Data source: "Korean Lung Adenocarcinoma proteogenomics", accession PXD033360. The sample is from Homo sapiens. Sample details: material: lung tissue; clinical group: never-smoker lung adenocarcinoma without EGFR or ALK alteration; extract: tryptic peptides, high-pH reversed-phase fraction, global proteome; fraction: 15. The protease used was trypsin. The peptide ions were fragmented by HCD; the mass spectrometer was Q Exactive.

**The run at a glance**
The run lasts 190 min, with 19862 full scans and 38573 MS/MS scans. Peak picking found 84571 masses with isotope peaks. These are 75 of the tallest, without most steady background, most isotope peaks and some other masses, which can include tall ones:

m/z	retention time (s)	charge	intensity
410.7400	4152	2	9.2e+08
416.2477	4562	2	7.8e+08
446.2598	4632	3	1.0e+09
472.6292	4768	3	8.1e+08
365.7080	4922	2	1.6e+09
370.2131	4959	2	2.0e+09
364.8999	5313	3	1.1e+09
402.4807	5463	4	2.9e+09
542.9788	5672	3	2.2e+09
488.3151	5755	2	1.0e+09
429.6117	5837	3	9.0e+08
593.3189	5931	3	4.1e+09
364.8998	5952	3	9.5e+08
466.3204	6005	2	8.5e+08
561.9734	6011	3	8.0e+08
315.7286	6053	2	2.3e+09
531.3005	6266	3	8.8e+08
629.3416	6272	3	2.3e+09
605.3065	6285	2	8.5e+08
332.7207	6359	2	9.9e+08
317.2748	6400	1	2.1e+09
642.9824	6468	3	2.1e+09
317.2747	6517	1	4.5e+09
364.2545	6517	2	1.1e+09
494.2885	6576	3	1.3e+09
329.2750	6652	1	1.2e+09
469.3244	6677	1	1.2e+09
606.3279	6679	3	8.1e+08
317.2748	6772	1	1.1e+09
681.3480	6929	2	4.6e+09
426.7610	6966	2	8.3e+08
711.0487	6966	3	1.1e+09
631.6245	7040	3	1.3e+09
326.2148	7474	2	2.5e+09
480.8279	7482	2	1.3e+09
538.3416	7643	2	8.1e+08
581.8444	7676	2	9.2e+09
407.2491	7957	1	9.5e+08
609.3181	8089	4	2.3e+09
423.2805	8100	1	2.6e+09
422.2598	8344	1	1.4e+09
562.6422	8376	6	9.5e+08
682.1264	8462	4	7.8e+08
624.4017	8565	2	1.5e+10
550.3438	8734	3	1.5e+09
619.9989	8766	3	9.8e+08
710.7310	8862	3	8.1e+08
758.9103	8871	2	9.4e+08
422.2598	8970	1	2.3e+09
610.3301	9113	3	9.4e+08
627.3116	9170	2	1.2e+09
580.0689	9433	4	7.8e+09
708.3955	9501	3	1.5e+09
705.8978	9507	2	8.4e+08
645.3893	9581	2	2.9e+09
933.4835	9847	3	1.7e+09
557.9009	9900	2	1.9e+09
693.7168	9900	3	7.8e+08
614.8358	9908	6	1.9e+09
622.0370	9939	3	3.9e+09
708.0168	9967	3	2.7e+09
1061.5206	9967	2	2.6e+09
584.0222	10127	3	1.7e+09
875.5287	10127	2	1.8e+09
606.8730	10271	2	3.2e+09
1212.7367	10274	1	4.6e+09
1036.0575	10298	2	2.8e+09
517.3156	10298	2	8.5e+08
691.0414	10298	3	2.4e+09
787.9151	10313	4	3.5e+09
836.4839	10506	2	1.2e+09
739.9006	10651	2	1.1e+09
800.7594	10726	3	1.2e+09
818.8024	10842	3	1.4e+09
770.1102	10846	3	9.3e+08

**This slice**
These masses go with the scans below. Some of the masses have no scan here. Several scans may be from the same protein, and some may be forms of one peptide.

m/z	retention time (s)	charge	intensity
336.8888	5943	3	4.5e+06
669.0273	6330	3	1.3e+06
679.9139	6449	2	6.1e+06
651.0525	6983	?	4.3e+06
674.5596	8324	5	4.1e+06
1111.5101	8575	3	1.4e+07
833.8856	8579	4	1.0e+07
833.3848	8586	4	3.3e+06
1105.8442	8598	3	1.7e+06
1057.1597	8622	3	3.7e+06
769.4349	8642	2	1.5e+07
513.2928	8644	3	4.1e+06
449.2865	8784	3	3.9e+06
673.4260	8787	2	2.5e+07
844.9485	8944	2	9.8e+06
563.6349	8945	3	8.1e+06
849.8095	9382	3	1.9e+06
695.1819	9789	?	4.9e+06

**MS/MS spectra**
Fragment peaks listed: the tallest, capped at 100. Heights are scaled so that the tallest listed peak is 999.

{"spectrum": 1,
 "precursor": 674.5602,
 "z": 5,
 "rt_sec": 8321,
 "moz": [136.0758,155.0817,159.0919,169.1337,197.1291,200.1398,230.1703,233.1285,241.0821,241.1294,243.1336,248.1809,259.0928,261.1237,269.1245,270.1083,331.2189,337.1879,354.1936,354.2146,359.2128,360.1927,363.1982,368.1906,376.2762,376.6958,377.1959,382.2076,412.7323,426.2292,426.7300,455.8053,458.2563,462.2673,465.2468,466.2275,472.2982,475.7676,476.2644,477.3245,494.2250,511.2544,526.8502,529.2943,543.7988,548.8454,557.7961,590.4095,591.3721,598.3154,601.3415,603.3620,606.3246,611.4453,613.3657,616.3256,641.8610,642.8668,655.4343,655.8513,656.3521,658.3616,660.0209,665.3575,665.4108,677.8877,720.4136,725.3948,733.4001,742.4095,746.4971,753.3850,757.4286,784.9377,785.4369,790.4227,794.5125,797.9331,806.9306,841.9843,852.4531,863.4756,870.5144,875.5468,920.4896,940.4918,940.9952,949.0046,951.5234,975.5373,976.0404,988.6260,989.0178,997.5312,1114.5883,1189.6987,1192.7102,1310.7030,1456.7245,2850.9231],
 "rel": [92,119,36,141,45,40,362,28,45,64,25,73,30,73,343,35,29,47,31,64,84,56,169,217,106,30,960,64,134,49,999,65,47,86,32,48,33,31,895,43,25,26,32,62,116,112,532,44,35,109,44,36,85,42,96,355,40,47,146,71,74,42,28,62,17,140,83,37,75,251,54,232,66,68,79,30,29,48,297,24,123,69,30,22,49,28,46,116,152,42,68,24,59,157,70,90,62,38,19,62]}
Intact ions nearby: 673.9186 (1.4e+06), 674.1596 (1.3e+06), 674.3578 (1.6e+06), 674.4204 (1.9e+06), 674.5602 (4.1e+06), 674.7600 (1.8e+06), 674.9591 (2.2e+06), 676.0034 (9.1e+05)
Fragment matches: 136.0758: imm Y, 155.0817: int. PG, 159.0919: imm W, 169.1337: int. PV-CO, 197.1291: int. PV, 230.1703: tag ion, 233.1285: int. YP-CO, 241.0821: int. EE-H2O, 243.1336: int. LE, 259.0928: int. EE, 261.1237: int. YP, 269.1245: int. PGN, 360.1927: int. VYP, 368.1906: b5-H2O++, 376.2762: y1+, 377.1959: b5++, 382.2076: int. PGNL, 426.7300: b6++, 458.2563: b2+, 465.2468: int. PVPGN, 476.2644: b7++, 511.2544: int. PGNLE, 529.2943: b3+, 557.7961: b8++, 598.3154: b4-H2O+, 606.3246: b9++, 616.3256: b4+, 655.4343: y4-CH4SO+, 655.8513: b10++, 656.3521: b10++ 13C, 725.3948: a5+, 753.3850: b5+, 852.4531: b6+, 951.5234: b7+, 1114.5883: b8+, 1310.7030: b10+
Putative IDs:
1. (+229.16)-NNASHVVYPVPGNLEEEEWVRPVM(+15.99)K(+229.16) at M+1: moderate, 65%
2. (+229.16)-NNASHVVYPVP(+15.99)GNLEEEEWVRPVMK(+229.16) at M+1: very weak, 20%

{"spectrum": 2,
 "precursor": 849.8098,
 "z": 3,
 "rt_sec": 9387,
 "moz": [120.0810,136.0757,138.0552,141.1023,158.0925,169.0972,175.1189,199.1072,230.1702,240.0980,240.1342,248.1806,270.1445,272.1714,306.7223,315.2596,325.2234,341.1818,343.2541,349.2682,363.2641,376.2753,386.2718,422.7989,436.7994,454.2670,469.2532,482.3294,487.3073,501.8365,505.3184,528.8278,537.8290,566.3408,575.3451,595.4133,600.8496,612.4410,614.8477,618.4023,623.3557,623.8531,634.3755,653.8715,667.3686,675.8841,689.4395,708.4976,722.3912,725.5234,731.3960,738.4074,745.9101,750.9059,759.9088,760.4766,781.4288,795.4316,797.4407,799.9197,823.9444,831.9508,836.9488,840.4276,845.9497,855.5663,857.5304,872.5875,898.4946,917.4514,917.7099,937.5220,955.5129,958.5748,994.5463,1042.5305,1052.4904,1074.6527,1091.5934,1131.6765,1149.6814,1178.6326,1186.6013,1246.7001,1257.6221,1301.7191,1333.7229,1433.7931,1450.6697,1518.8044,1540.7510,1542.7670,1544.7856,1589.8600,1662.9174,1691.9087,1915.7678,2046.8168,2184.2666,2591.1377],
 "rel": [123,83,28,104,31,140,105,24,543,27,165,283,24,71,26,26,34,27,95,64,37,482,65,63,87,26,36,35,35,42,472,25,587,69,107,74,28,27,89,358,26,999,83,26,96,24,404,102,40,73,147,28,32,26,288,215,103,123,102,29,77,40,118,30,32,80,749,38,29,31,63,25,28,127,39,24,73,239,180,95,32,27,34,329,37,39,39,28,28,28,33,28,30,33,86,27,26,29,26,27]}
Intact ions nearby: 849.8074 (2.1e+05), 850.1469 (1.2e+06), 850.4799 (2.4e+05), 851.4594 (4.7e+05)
Fragment matches: 120.0810: imm F, 141.1023: int. PA-CO, 169.0972: int. PA, 199.1072: int. TP, 230.1702: tag ion, 240.1342: int. PAA, 270.1445: int. ATP, 306.7223: b3++, 341.1818: int. ATPA, 363.2641: b4++, 376.2753: y1+, 386.2718: b1+, 436.7994: b5++, 482.3294: b2-NH3+, 487.3073: y2-H2O+, 505.3184: y2+, 528.8278: b7-H2O++, 537.8290: b7++, 566.3408: b8++, 595.4133: b3-NH3+, 612.4410: b3+, 614.8477: b9-H2O++, 618.4023: y3+, 623.8531: b9++, 667.3686: b10++, 689.4395: y4+, 708.4976: b4-NH3+, 722.3912: b11-H2O++, 725.5234: b4+, 731.3960: b11++, 750.9059: b12-H2O++, 759.9088: b12++, 760.4766: y5+, 795.4316: b13++, 836.9488: b14-H2O++, 845.9497: b14++, 855.5663: b5-NH3+, 857.5304: y6+, 872.5875: b5+, 958.5748: y7+, 1074.6527: b7+, 1131.6765: b8+, 1246.7001: b9+, 1301.7191: y11+, 1333.7229: b10+, 1518.8044: b12+, 1589.8600: b13+
Putative IDs:
1. (+229.16)-RLLLFSDGN(+0.98)SQGATPAAIEK(+229.16): very strong, 99%

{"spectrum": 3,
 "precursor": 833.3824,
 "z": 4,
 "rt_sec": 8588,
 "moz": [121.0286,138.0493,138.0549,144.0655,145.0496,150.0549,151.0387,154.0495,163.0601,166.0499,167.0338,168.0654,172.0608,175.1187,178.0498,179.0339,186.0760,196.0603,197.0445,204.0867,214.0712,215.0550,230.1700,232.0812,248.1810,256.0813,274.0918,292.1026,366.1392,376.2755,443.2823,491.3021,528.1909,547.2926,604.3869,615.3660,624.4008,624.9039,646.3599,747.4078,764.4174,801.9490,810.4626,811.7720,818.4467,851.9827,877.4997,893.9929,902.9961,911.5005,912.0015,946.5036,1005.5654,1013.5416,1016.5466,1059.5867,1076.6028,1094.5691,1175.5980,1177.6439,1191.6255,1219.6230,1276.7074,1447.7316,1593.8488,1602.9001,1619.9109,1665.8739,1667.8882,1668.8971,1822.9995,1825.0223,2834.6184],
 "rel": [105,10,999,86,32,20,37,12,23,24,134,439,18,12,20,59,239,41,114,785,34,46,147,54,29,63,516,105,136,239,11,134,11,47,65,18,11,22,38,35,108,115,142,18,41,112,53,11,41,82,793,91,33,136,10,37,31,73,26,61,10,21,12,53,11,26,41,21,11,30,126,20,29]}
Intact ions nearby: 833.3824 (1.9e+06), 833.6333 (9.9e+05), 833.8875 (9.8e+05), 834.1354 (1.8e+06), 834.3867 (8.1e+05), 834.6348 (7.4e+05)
Fragment matches: 138.0549: HexNAc fragment, 144.0655: HexNAc fragment, 168.0654: HexNAc-2H2O, 186.0760: HexNAc-H2O, 204.0867: HexNAc, 230.1700: tag ion, 274.0918: NeuAc-H2O, 292.1026: NeuAc, 366.1392: HexHexNAc, 376.2755: y1+, 443.2823: b2+, 491.3021: y2+, 528.1909: Hex2HexNAc, 604.3869: y3+, 615.3660: b4+, 764.4174: y4+, 810.4626: Y0++, 877.4997: y5+, 912.0015: Y1++, 1005.5654: y6+, 1013.5416: Y2++, 1016.5466: b7+, 1076.6028: y7+, 1094.5691: Y3++, 1175.5980: Y4++, 1177.6439: y8+, 1276.7074: y9+, 1619.9109: Y0+, 1822.9995: Y1+
Putative IDs:
1. (+229.16)-N(+1710.60)VTAQIC(+57.02)IDK(+229.16): strong, 90%

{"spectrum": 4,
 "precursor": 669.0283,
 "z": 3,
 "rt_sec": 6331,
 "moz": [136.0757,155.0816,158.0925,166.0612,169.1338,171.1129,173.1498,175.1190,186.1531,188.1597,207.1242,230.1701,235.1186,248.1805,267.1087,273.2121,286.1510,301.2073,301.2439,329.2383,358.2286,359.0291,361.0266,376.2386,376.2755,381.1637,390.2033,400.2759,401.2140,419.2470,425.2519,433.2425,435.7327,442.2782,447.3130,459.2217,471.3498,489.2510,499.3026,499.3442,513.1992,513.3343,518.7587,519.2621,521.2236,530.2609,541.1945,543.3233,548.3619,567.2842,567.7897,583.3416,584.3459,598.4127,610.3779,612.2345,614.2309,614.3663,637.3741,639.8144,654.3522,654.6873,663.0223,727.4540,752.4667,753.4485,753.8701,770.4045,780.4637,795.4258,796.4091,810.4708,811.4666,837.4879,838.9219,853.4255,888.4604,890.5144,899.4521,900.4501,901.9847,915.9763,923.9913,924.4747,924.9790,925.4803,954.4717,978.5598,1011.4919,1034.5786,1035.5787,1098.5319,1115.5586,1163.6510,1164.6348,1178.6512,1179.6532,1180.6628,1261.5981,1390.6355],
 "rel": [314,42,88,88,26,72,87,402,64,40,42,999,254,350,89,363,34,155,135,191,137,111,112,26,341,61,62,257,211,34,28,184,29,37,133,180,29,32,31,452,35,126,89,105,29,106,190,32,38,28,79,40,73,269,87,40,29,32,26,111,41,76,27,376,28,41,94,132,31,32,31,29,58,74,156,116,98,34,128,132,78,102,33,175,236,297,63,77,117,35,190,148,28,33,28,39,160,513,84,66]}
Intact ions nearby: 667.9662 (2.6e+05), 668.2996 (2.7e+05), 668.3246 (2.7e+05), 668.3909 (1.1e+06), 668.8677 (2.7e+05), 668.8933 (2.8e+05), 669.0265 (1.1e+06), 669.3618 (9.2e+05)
Fragment matches: 136.0757: imm Y, 158.0925: y1-NH3+, 175.1190: y1+, 230.1701: tag ion, 286.1510: y2-H2O+, 301.2439: a1+, 329.2383: b1+, 400.2759: b2+, 401.2140: y3+, 435.7327: y7++, 471.3498: a3+, 499.3442: b3+, 598.4127: b4+, 639.8144: y11++, 663.0223: precursor-H2O+++, 727.4540: b5+, 753.8701: y13++, 795.4258: y6-H2O+, 796.4091: y6-NH3+, 838.9219: y15++, 853.4255: y7-NH3+, 890.5144: b6+, 915.9763: b15++, 954.4717: y8-NH3+, 1011.4919: y9-NH3+, 1034.5786: b8+, 1098.5319: y10-NH3+, 1115.5586: y10+, 1261.5981: y11-NH3+, 1390.6355: y12-NH3+
Putative IDs:
1. (+229.16)-VAVVQ(+0.98)YSGTGQQRPER: very strong, 99%

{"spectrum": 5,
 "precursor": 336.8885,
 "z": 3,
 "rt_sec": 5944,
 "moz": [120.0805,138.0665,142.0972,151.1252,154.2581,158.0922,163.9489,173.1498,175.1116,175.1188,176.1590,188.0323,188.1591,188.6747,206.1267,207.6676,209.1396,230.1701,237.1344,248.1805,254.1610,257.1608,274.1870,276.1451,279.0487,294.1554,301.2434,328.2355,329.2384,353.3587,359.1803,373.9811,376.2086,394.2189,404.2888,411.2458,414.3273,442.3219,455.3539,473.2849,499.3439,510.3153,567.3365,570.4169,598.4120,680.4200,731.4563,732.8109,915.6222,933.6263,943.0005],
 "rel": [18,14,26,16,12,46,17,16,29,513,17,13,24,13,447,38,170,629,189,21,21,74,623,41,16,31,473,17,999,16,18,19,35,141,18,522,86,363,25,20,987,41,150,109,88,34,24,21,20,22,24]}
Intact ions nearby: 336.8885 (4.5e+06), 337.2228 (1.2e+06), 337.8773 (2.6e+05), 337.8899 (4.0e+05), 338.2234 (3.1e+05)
Fragment matches: 158.0922: y1-NH3+, 175.1188: y1+, 206.1267: y3++, 209.1396: int. VH-CO, 230.1701: tag ion, 237.1344: int. VH, 257.1608: y2-NH3+, 274.1870: y2+, 294.1554: int. GVH, 301.2434: a1+, 329.2384: b1+, 394.2189: y3-NH3+, 411.2458: y3+, 414.3273: a2+, 442.3219: b2+, 499.3439: b3+, 510.3153: y4+, 567.3365: y5+, 570.4169: a4+, 598.4120: b4+, 680.4200: y6+
Putative IDs:
1. (+229.16)-VIGVHVR: very strong, 99%

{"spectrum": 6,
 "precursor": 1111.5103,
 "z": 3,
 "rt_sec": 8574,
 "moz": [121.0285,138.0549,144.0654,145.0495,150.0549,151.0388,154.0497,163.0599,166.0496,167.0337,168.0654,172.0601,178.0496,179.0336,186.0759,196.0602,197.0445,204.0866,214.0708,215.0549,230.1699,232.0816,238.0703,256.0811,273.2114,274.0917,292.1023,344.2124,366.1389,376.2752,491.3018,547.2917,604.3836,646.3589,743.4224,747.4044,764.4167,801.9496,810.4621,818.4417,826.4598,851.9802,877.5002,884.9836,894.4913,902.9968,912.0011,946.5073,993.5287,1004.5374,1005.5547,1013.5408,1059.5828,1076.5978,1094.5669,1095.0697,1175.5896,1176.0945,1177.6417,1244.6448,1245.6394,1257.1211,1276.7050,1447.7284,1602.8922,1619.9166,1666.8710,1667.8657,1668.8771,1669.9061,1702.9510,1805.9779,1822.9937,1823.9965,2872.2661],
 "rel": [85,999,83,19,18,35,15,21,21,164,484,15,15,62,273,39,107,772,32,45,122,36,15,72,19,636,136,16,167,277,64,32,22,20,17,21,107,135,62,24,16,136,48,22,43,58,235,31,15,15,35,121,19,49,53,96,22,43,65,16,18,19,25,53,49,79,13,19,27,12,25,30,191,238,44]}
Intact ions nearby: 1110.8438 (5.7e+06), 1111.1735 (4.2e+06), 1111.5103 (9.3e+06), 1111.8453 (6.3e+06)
Fragment matches: 138.0549: HexNAc fragment, 144.0654: HexNAc fragment, 168.0654: HexNAc-2H2O, 186.0759: HexNAc-H2O, 204.0866: HexNAc, 230.1699: tag ion, 274.0917: NeuAc-H2O, 292.1023: NeuAc, 344.2124: b1+, 366.1389: HexHexNAc, 376.2752: y1+, 491.3018: y2+, 604.3836: y3+, 743.4224: b5+, 764.4167: y4+, 810.4621: Y0++, 877.5002: y5+, 912.0011: Y1++, 1005.5547: y6+, 1013.5408: Y2++, 1076.5978: y7+, 1094.5669: Y3++, 1095.0697: Y3++ 13C, 1175.5896: Y4++, 1176.0945: Y4++ 13C, 1177.6417: y8+, 1244.6448: b9+, 1245.6394: b9+ 13C, 1276.7050: y9+, 1619.9166: Y0+, 1822.9937: Y1+, 1823.9965: Y1+ 13C
Putative IDs:
1. (+229.16)-N(+1710.60)VTAQIC(+57.02)IDK(+229.16) at M+2: strong, 90%

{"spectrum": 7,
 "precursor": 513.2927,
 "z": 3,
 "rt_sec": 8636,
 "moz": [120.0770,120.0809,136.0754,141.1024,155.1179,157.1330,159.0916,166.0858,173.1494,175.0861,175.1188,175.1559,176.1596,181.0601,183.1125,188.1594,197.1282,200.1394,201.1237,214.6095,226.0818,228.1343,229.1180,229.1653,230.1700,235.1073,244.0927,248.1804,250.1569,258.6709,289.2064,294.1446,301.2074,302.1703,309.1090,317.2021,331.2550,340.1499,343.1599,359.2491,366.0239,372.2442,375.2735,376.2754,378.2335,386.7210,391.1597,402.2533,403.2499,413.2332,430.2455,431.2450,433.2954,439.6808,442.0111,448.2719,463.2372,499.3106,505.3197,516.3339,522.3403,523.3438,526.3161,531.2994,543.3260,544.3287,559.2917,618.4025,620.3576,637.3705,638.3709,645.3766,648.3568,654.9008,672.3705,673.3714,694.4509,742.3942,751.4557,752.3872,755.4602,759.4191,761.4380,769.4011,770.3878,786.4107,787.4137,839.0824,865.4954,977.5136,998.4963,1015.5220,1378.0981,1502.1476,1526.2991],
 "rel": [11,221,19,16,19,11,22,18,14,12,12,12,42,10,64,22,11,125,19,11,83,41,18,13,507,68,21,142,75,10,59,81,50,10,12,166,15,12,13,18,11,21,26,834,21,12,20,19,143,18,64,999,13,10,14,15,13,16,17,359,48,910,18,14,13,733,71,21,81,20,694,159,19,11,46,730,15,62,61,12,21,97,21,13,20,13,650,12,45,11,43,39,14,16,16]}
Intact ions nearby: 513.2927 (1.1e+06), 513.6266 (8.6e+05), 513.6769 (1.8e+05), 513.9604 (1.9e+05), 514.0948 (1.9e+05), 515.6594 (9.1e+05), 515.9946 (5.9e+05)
Fragment matches: 120.0809: imm F, 200.1394: int. NL-CO, 201.1237: int. ID-CO, 226.0818: int. EN-H2O, 228.1343: int. NL, 229.1180: int. ID, 230.1700: tag ion, 244.0927: int. EN, 289.2064: a1+, 317.2021: b1+, 343.1599: int. NID, 359.2491: y1-NH3+, 376.2754: y1+, 403.2499: a2+, 413.2332: b2-H2O+, 431.2450: b2+, 516.3339: a3+, 523.3438: y2+, 526.3161: b3-H2O+, 544.3287: b3+, 620.3576: y3-H2O+, 638.3709: y3+, 645.3766: a4+, 673.3714: b4+, 751.4557: y4+, 759.4191: a5+, 769.4011: b5-H2O+, 770.3878: b5-NH3+, 787.4137: b5+, 865.4954: y5+, 977.5136: y6-NH3+, 998.4963: b7-NH3+, 1015.5220: b7+
Putative IDs:
1. (+229.16)-SNLENIDFK(+229.16): very strong, 99%

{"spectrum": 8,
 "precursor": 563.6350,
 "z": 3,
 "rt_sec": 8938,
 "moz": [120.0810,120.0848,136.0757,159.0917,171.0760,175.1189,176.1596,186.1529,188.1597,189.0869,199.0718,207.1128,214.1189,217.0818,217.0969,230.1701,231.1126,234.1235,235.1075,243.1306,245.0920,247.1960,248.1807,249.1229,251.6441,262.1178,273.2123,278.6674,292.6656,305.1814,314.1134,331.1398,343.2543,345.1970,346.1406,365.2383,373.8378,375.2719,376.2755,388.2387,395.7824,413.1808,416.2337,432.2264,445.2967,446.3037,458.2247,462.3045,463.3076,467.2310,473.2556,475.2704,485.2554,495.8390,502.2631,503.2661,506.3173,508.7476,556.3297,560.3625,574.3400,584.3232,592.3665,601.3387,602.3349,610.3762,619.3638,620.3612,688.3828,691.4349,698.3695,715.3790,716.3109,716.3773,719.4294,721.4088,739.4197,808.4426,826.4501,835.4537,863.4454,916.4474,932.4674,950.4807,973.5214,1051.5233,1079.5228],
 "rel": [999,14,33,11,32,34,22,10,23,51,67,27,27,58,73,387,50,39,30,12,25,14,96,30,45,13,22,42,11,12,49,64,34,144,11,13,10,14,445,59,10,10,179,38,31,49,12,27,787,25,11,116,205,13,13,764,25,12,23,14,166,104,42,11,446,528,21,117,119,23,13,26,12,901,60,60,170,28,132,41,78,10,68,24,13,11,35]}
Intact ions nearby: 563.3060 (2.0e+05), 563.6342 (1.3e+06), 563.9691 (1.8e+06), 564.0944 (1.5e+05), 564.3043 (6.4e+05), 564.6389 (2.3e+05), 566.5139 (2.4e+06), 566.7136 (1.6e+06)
Fragment matches: 120.0810: imm F, 189.0869: int. SE-CO, 199.0718: int. SE-H2O, 207.1128: int. FS-CO, 214.1189: int. VN, 217.0818: int. SE, 217.0969: int. FS-H2O, 230.1701: tag ion, 234.1235: int. NF-CO, 235.1075: int. FS, 262.1178: int. NF, 345.1970: b1+, 376.2755: y1+, 388.2387: a2+, 416.2337: b2+, 445.2967: y2-H2O+, 463.3076: y2+, 475.2704: a3+, 485.2554: b3-H2O+, 503.2661: b3+, 574.3400: a4+, 584.3232: b4-H2O+, 592.3665: y3-H2O+, 602.3349: b4+, 610.3762: y3+, 688.3828: a5+, 698.3695: b5-H2O+, 716.3773: b5+, 721.4088: y4-H2O+, 739.4197: y4+, 808.4426: y5-H2O+, 826.4501: y5+, 835.4537: a6+, 863.4454: b6+, 932.4674: b7-H2O+, 950.4807: b7+, 973.5214: y6+, 1051.5233: a8+, 1079.5228: b8+
Putative IDs:
1. (+229.16)-DASVNFSEFSK(+229.16): very strong, 99%

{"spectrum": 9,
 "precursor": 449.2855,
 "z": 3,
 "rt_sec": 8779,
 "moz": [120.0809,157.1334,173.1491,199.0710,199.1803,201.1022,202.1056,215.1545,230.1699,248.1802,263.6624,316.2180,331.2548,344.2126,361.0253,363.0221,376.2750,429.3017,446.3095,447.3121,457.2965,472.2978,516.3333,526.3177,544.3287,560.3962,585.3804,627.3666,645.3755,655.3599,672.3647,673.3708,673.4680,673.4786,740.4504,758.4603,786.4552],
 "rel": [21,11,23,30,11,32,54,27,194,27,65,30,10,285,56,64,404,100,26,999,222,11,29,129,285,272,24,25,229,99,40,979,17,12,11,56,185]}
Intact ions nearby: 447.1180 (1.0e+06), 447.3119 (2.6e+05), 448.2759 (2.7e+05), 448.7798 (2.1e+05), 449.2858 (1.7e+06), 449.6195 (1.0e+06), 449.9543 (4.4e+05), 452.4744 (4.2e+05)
Fragment matches: 230.1699: tag ion, 316.2180: a1+, 344.2126: b1+, 376.2750: y1+, 429.3017: a2+, 447.3121: y2+, 457.2965: b2+, 516.3333: a3+, 526.3177: b3-H2O+, 544.3287: b3+, 560.3962: y3+, 645.3755: a4+, 655.3599: b4-H2O+, 673.3708: b4+, 673.4786: y4+, 758.4603: a5+, 786.4552: b5+
Putative IDs:
1. (+229.16)-NISEIIAK(+229.16): very strong, 99%

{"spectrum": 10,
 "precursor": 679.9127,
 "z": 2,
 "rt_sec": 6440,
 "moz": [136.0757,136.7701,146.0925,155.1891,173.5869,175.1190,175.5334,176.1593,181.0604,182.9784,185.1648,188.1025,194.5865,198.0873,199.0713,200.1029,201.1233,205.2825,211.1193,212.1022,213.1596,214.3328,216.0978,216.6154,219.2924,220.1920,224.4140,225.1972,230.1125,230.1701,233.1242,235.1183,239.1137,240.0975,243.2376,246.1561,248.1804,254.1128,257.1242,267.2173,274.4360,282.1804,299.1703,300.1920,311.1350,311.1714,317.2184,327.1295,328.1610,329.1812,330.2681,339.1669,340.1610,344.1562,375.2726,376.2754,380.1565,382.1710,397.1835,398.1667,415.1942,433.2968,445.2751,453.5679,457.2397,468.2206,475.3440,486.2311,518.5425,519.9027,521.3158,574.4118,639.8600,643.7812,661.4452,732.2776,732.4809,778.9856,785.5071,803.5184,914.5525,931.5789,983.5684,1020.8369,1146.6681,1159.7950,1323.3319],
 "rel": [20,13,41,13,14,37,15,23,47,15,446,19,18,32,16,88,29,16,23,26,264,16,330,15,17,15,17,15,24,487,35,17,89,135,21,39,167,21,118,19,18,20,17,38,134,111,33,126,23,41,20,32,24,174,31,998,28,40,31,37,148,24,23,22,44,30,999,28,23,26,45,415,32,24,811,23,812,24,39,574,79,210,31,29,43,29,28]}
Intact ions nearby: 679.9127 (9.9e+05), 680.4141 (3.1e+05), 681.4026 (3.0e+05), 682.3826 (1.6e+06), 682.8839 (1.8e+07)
Fragment matches: 185.1648: a2+, 188.1025: int. SQ-CO, 198.0873: int. SQ-H2O, 200.1029: int. QA, 201.1233: int. LS, 212.1022: int. AAS-H2O, 213.1596: b2+, 216.0978: int. SQ, 230.1125: int. AAS, 230.1701: tag ion, 257.1242: int. QQ, 282.1804: b3-H2O+, 300.1920: b3+, 311.1714: int. LSQ-H2O, 328.1610: int. QQA, 329.1812: int. LSQ, 344.1562: int. SQQ, 376.2754: y1+, 415.1942: int. SQQA, 457.2397: int. LSQQ, 475.3440: y2+, 521.3158: y8-H2O++, 574.4118: y3+, 661.4452: y4+, 732.4809: y5+, 785.5071: y6-H2O+, 803.5184: y6+, 914.5525: y7-NH3+, 931.5789: y7+, 1146.6681: y9+
Putative IDs:
1. VLSQQAASVVK(+229.16): very strong, 99%

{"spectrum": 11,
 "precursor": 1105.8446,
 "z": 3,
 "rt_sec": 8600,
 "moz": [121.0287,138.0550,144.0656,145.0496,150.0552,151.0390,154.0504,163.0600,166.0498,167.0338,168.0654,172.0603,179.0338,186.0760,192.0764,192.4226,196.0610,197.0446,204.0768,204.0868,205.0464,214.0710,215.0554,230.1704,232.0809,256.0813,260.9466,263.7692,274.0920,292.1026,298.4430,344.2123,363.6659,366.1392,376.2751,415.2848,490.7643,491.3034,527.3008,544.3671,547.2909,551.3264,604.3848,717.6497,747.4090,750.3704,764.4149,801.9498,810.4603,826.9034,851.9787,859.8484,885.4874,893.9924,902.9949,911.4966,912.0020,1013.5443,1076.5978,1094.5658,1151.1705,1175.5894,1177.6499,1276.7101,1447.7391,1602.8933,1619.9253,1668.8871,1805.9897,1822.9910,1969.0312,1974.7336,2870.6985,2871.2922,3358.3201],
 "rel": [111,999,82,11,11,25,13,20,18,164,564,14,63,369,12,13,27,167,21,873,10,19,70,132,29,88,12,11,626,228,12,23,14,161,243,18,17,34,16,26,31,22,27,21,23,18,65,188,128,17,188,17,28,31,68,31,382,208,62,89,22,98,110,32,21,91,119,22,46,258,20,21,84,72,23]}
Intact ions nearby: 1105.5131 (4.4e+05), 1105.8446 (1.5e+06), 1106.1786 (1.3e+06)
Fragment matches: 138.0550: HexNAc fragment, 144.0656: HexNAc fragment, 168.0654: HexNAc-2H2O, 186.0760: HexNAc-H2O, 204.0868: HexNAc, 230.1704: tag ion, 274.0920: NeuAc-H2O, 292.1026: NeuAc, 344.2123: b1+, 366.1392: HexHexNAc, 376.2751: y1+, 415.2848: a2+, 491.3034: y2+, 527.3008: b3-NH3+, 604.3848: y3+, 764.4149: y4+, 810.4603: Y0++, 912.0020: Y1++, 1013.5443: Y2++, 1076.5978: y7+, 1094.5658: Y3++, 1175.5894: Y4++, 1177.6499: y8+, 1276.7101: y9+, 1619.9253: Y0+, 1822.9910: Y1+
Putative IDs:
1. (+229.16)-N(+1694.60)VTAQIC(+57.02)IDK(+229.16) at M+1: strong, 90%

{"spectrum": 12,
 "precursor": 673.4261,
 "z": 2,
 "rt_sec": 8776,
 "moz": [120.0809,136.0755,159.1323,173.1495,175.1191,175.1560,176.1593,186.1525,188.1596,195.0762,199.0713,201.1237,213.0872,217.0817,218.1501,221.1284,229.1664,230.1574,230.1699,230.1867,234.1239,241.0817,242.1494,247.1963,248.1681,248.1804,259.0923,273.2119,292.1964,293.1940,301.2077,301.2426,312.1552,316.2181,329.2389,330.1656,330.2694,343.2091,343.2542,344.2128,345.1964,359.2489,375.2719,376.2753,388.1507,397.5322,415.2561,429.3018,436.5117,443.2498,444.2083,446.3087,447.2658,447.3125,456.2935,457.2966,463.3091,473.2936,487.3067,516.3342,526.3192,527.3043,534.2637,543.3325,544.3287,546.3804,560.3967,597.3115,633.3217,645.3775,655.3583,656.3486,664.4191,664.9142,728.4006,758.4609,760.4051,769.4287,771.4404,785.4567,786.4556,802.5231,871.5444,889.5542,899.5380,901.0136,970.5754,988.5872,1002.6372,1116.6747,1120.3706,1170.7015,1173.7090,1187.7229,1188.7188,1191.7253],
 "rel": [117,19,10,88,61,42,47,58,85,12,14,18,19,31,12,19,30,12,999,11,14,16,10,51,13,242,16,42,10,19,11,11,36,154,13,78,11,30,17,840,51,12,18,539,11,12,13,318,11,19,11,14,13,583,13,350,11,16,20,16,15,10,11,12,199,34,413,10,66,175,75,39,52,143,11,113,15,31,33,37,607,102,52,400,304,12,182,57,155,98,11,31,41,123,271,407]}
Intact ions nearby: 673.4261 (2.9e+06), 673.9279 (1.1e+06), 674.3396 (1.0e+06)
The same neutral mass as scan 9, in a different charge state and at about the same time. Recurring here: that scan's b1+, b2+, b3+, b5+, y1+, y2+ and y3+.
Fragment matches: 199.0713: int. SE-H2O, 201.1237: int. IS, 217.0817: int. SE, 230.1699: tag ion, 312.1552: int. ISE-H2O, 316.2181: a1+, 330.1656: int. ISE, 344.2128: b1+, 359.2489: y1-NH3+, 376.2753: y1+, 429.3018: a2+, 443.2498: int. ISEI, 447.3125: y2+, 457.2966: b2+, 516.3342: a3+, 526.3192: b3-H2O+, 527.3043: b3-NH3+, 544.3287: b3+, 560.3967: y3+, 655.3583: b4-H2O+, 656.3486: b4-NH3+, 664.4191: precursor-H2O++, 664.9142: precursor-NH3++, 758.4609: a5+, 769.4287: b5-NH3+, 786.4556: b5+, 802.5231: y5+, 871.5444: y6-H2O+, 889.5542: y6+, 899.5380: b6+, 970.5754: b7+, 1002.6372: y7+
Putative IDs:
1. (+229.16)-NISEIIAK(+229.16): very strong, 99%

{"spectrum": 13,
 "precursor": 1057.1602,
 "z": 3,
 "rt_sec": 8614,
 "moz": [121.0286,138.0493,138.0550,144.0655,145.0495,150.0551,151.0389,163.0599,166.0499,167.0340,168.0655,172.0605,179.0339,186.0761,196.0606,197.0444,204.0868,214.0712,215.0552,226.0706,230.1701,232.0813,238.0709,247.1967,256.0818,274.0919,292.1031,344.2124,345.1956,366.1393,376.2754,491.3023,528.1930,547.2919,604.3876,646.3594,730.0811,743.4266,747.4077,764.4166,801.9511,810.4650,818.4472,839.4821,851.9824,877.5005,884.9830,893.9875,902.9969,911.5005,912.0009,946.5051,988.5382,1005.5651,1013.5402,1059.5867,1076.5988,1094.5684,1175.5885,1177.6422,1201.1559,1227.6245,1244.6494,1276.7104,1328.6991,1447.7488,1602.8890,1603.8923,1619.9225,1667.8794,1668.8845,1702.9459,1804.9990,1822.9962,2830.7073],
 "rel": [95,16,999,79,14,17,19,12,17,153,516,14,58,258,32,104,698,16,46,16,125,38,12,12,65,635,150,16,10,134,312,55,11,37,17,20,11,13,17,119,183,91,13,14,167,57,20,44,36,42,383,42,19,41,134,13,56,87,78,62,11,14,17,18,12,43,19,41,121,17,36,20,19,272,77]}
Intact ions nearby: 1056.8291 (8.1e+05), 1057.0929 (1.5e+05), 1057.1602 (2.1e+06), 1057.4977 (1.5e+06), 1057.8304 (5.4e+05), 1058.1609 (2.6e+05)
Fragment matches: 138.0550: HexNAc fragment, 144.0655: HexNAc fragment, 168.0655: HexNAc-2H2O, 186.0761: HexNAc-H2O, 204.0868: HexNAc, 230.1701: tag ion, 274.0919: NeuAc-H2O, 292.1031: NeuAc, 344.2124: b1+, 366.1393: HexHexNAc, 376.2754: y1+, 491.3023: y2+, 528.1930: Hex2HexNAc, 604.3876: y3+, 743.4266: b5+, 764.4166: y4+, 810.4650: Y0++, 839.4821: b6-NH3+, 877.5005: y5+, 912.0009: Y1++, 988.5382: y6-NH3+, 1005.5651: y6+, 1013.5402: Y2++, 1076.5988: y7+, 1094.5684: Y3++, 1175.5885: Y4++, 1177.6422: y8+, 1227.6245: b9-NH3+, 1244.6494: b9+, 1276.7104: y9+, 1619.9225: Y0+, 1822.9962: Y1+
Putative IDs:
1. (+229.16)-N(+1548.54)VTAQIC(+57.02)IDK(+229.16) at M+1: strong, 90%

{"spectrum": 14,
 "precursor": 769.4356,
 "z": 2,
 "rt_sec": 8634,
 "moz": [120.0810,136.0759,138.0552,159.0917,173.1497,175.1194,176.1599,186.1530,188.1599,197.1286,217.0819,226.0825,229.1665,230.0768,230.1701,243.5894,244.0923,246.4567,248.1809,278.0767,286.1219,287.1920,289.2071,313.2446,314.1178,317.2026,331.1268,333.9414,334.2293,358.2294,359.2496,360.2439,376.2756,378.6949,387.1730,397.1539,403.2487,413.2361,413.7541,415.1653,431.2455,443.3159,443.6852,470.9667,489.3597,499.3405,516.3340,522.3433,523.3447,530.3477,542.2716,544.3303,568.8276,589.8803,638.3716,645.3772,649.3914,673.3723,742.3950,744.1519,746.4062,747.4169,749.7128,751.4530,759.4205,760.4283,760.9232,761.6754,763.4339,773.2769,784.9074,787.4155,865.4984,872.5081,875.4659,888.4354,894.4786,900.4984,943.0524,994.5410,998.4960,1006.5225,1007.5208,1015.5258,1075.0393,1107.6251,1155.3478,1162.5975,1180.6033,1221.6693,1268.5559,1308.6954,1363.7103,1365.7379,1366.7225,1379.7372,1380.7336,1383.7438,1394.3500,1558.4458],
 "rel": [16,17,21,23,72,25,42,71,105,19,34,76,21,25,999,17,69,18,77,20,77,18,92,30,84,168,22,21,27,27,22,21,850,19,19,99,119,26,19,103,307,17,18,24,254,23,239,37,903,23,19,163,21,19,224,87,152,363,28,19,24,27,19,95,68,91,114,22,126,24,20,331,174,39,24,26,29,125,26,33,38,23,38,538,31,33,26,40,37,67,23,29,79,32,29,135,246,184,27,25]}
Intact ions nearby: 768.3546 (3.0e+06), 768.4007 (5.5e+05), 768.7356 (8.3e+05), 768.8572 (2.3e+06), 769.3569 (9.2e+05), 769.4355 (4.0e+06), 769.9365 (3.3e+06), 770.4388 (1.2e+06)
The same neutral mass as scan 7, in a different charge state and at about the same time. The peaks in common include that scan's b4+, b5+, b7+, y1+, y2+, y3+, y4+ and y5+.
Fragment matches: 120.0810: imm F, 226.0825: int. EN-H2O, 230.1701: tag ion, 244.0923: int. EN, 289.2071: a1+, 317.2026: b1+, 359.2496: y1-NH3+, 376.2756: y1+, 403.2487: a2+, 413.2361: b2-H2O+, 431.2455: b2+, 516.3340: a3+, 523.3447: y2+, 544.3303: b3+, 638.3716: y3+, 645.3772: a4+, 673.3723: b4+, 751.4530: y4+, 759.4205: a5+, 760.4283: precursor-H2O++, 760.9232: precursor-NH3++, 787.4155: b5+, 865.4984: y5+, 872.5081: a6+, 900.4984: b6+, 994.5410: y6+, 998.4960: b7-NH3+, 1015.5258: b7+, 1107.6251: y7+, 1162.5975: b8+, 1221.6693: y8+
Putative IDs:
1. (+229.16)-SNLENIDFK(+229.16): very strong, 99%

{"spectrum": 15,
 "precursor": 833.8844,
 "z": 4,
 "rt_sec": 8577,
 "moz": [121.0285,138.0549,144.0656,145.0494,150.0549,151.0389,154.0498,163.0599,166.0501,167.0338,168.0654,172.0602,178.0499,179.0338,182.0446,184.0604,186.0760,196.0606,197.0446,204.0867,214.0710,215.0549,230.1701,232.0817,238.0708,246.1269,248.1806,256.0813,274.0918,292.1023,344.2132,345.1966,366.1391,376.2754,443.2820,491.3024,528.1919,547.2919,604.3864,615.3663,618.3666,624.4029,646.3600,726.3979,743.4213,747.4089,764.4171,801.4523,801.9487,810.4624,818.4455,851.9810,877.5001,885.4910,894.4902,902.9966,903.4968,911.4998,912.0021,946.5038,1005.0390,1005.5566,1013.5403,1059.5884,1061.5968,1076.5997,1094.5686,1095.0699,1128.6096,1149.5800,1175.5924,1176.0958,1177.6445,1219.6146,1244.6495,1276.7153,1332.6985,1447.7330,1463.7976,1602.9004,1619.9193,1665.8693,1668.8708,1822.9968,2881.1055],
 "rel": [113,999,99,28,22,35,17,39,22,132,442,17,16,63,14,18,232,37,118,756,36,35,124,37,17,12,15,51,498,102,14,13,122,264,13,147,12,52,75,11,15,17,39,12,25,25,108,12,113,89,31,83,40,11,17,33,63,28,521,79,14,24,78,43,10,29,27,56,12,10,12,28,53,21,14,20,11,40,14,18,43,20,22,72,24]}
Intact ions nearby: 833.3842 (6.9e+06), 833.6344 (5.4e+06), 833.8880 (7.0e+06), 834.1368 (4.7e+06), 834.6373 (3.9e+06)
Fragment matches: 138.0549: HexNAc fragment, 144.0656: HexNAc fragment, 168.0654: HexNAc-2H2O, 186.0760: HexNAc-H2O, 204.0867: HexNAc, 230.1701: tag ion, 274.0918: NeuAc-H2O, 292.1023: NeuAc, 344.2132: b1+, 366.1391: HexHexNAc, 376.2754: y1+, 443.2820: b2+, 491.3024: y2+, 528.1919: Hex2HexNAc, 604.3864: y3+, 615.3663: b4+, 726.3979: b5-NH3+, 743.4213: b5+, 764.4171: y4+, 810.4624: Y0++, 877.5001: y5+, 912.0021: Y1++, 1005.5566: y6+, 1013.5403: Y2++, 1076.5997: y7+, 1094.5686: Y3++, 1095.0699: Y3++ 13C, 1175.5924: Y4++, 1176.0958: Y4++ 13C, 1177.6445: y8+, 1244.6495: b9+, 1276.7153: y9+, 1619.9193: Y0+, 1822.9968: Y1+
Putative IDs:
1. (+229.16)-N(+1710.60)VTAQIC(+57.02)IDK(+229.16) at M+2: strong, 90%

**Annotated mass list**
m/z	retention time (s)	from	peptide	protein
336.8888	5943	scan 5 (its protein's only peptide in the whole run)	(+229.16)-VIGVHVR	FUT8 (rests on one peptide)
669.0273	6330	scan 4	(+229.16)-VAVVQ(+0.98)YSGTGQQRPER	COL6A1
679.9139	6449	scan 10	VLSQQAASVVK(+229.16)	ADSL
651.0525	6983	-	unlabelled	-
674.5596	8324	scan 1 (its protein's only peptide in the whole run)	(+229.16)-NNASHVVYPVPGNLEEEEWVRPVM(+15.99)K(+229.16) at M+1 (site uncertain)	SMARCC2 (rests on one peptide)
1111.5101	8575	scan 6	(+229.16)-N(+1710.60)VTAQIC(+57.02)IDK(+229.16) at M+2	COL6A1
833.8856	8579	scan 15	(+229.16)-N(+1710.60)VTAQIC(+57.02)IDK(+229.16) at M+2	COL6A1
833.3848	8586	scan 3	(+229.16)-N(+1710.60)VTAQIC(+57.02)IDK(+229.16)	COL6A1
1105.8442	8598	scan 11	(+229.16)-N(+1694.60)VTAQIC(+57.02)IDK(+229.16) at M+1	COL6A1
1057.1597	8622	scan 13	(+229.16)-N(+1548.54)VTAQIC(+57.02)IDK(+229.16) at M+1	COL6A1
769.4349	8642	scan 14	(+229.16)-SNLENIDFK(+229.16)	ADSL
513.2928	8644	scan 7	(+229.16)-SNLENIDFK(+229.16)	ADSL
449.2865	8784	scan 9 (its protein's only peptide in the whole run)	(+229.16)-NISEIIAK(+229.16)	ATP6V1C1 (rests on one peptide)
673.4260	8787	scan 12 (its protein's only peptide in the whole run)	(+229.16)-NISEIIAK(+229.16)	ATP6V1C1 (rests on one peptide)
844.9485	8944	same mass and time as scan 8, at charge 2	(+229.16)-DASVNFSEFSK(+229.16)	HMGB1
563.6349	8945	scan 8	(+229.16)-DASVNFSEFSK(+229.16)	HMGB1
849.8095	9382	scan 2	(+229.16)-RLLLFSDGN(+0.98)SQGATPAAIEK(+229.16)	COL6A1
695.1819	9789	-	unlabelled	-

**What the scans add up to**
- Scans 2, 3, 4, 6, 11, 13 and 15: 3 peptides of Collagen alpha-1(VI) chain (COL6A1, P12109). These scans cover residues 804-813, 873-888 and 938-957 of its 1028 residues.
- Scans 7, 10 and 14: 2 peptides of Adenylosuccinate lyase (ADSL, P30566). These scans cover residues 67-75 and 405-415 of its 484 residues.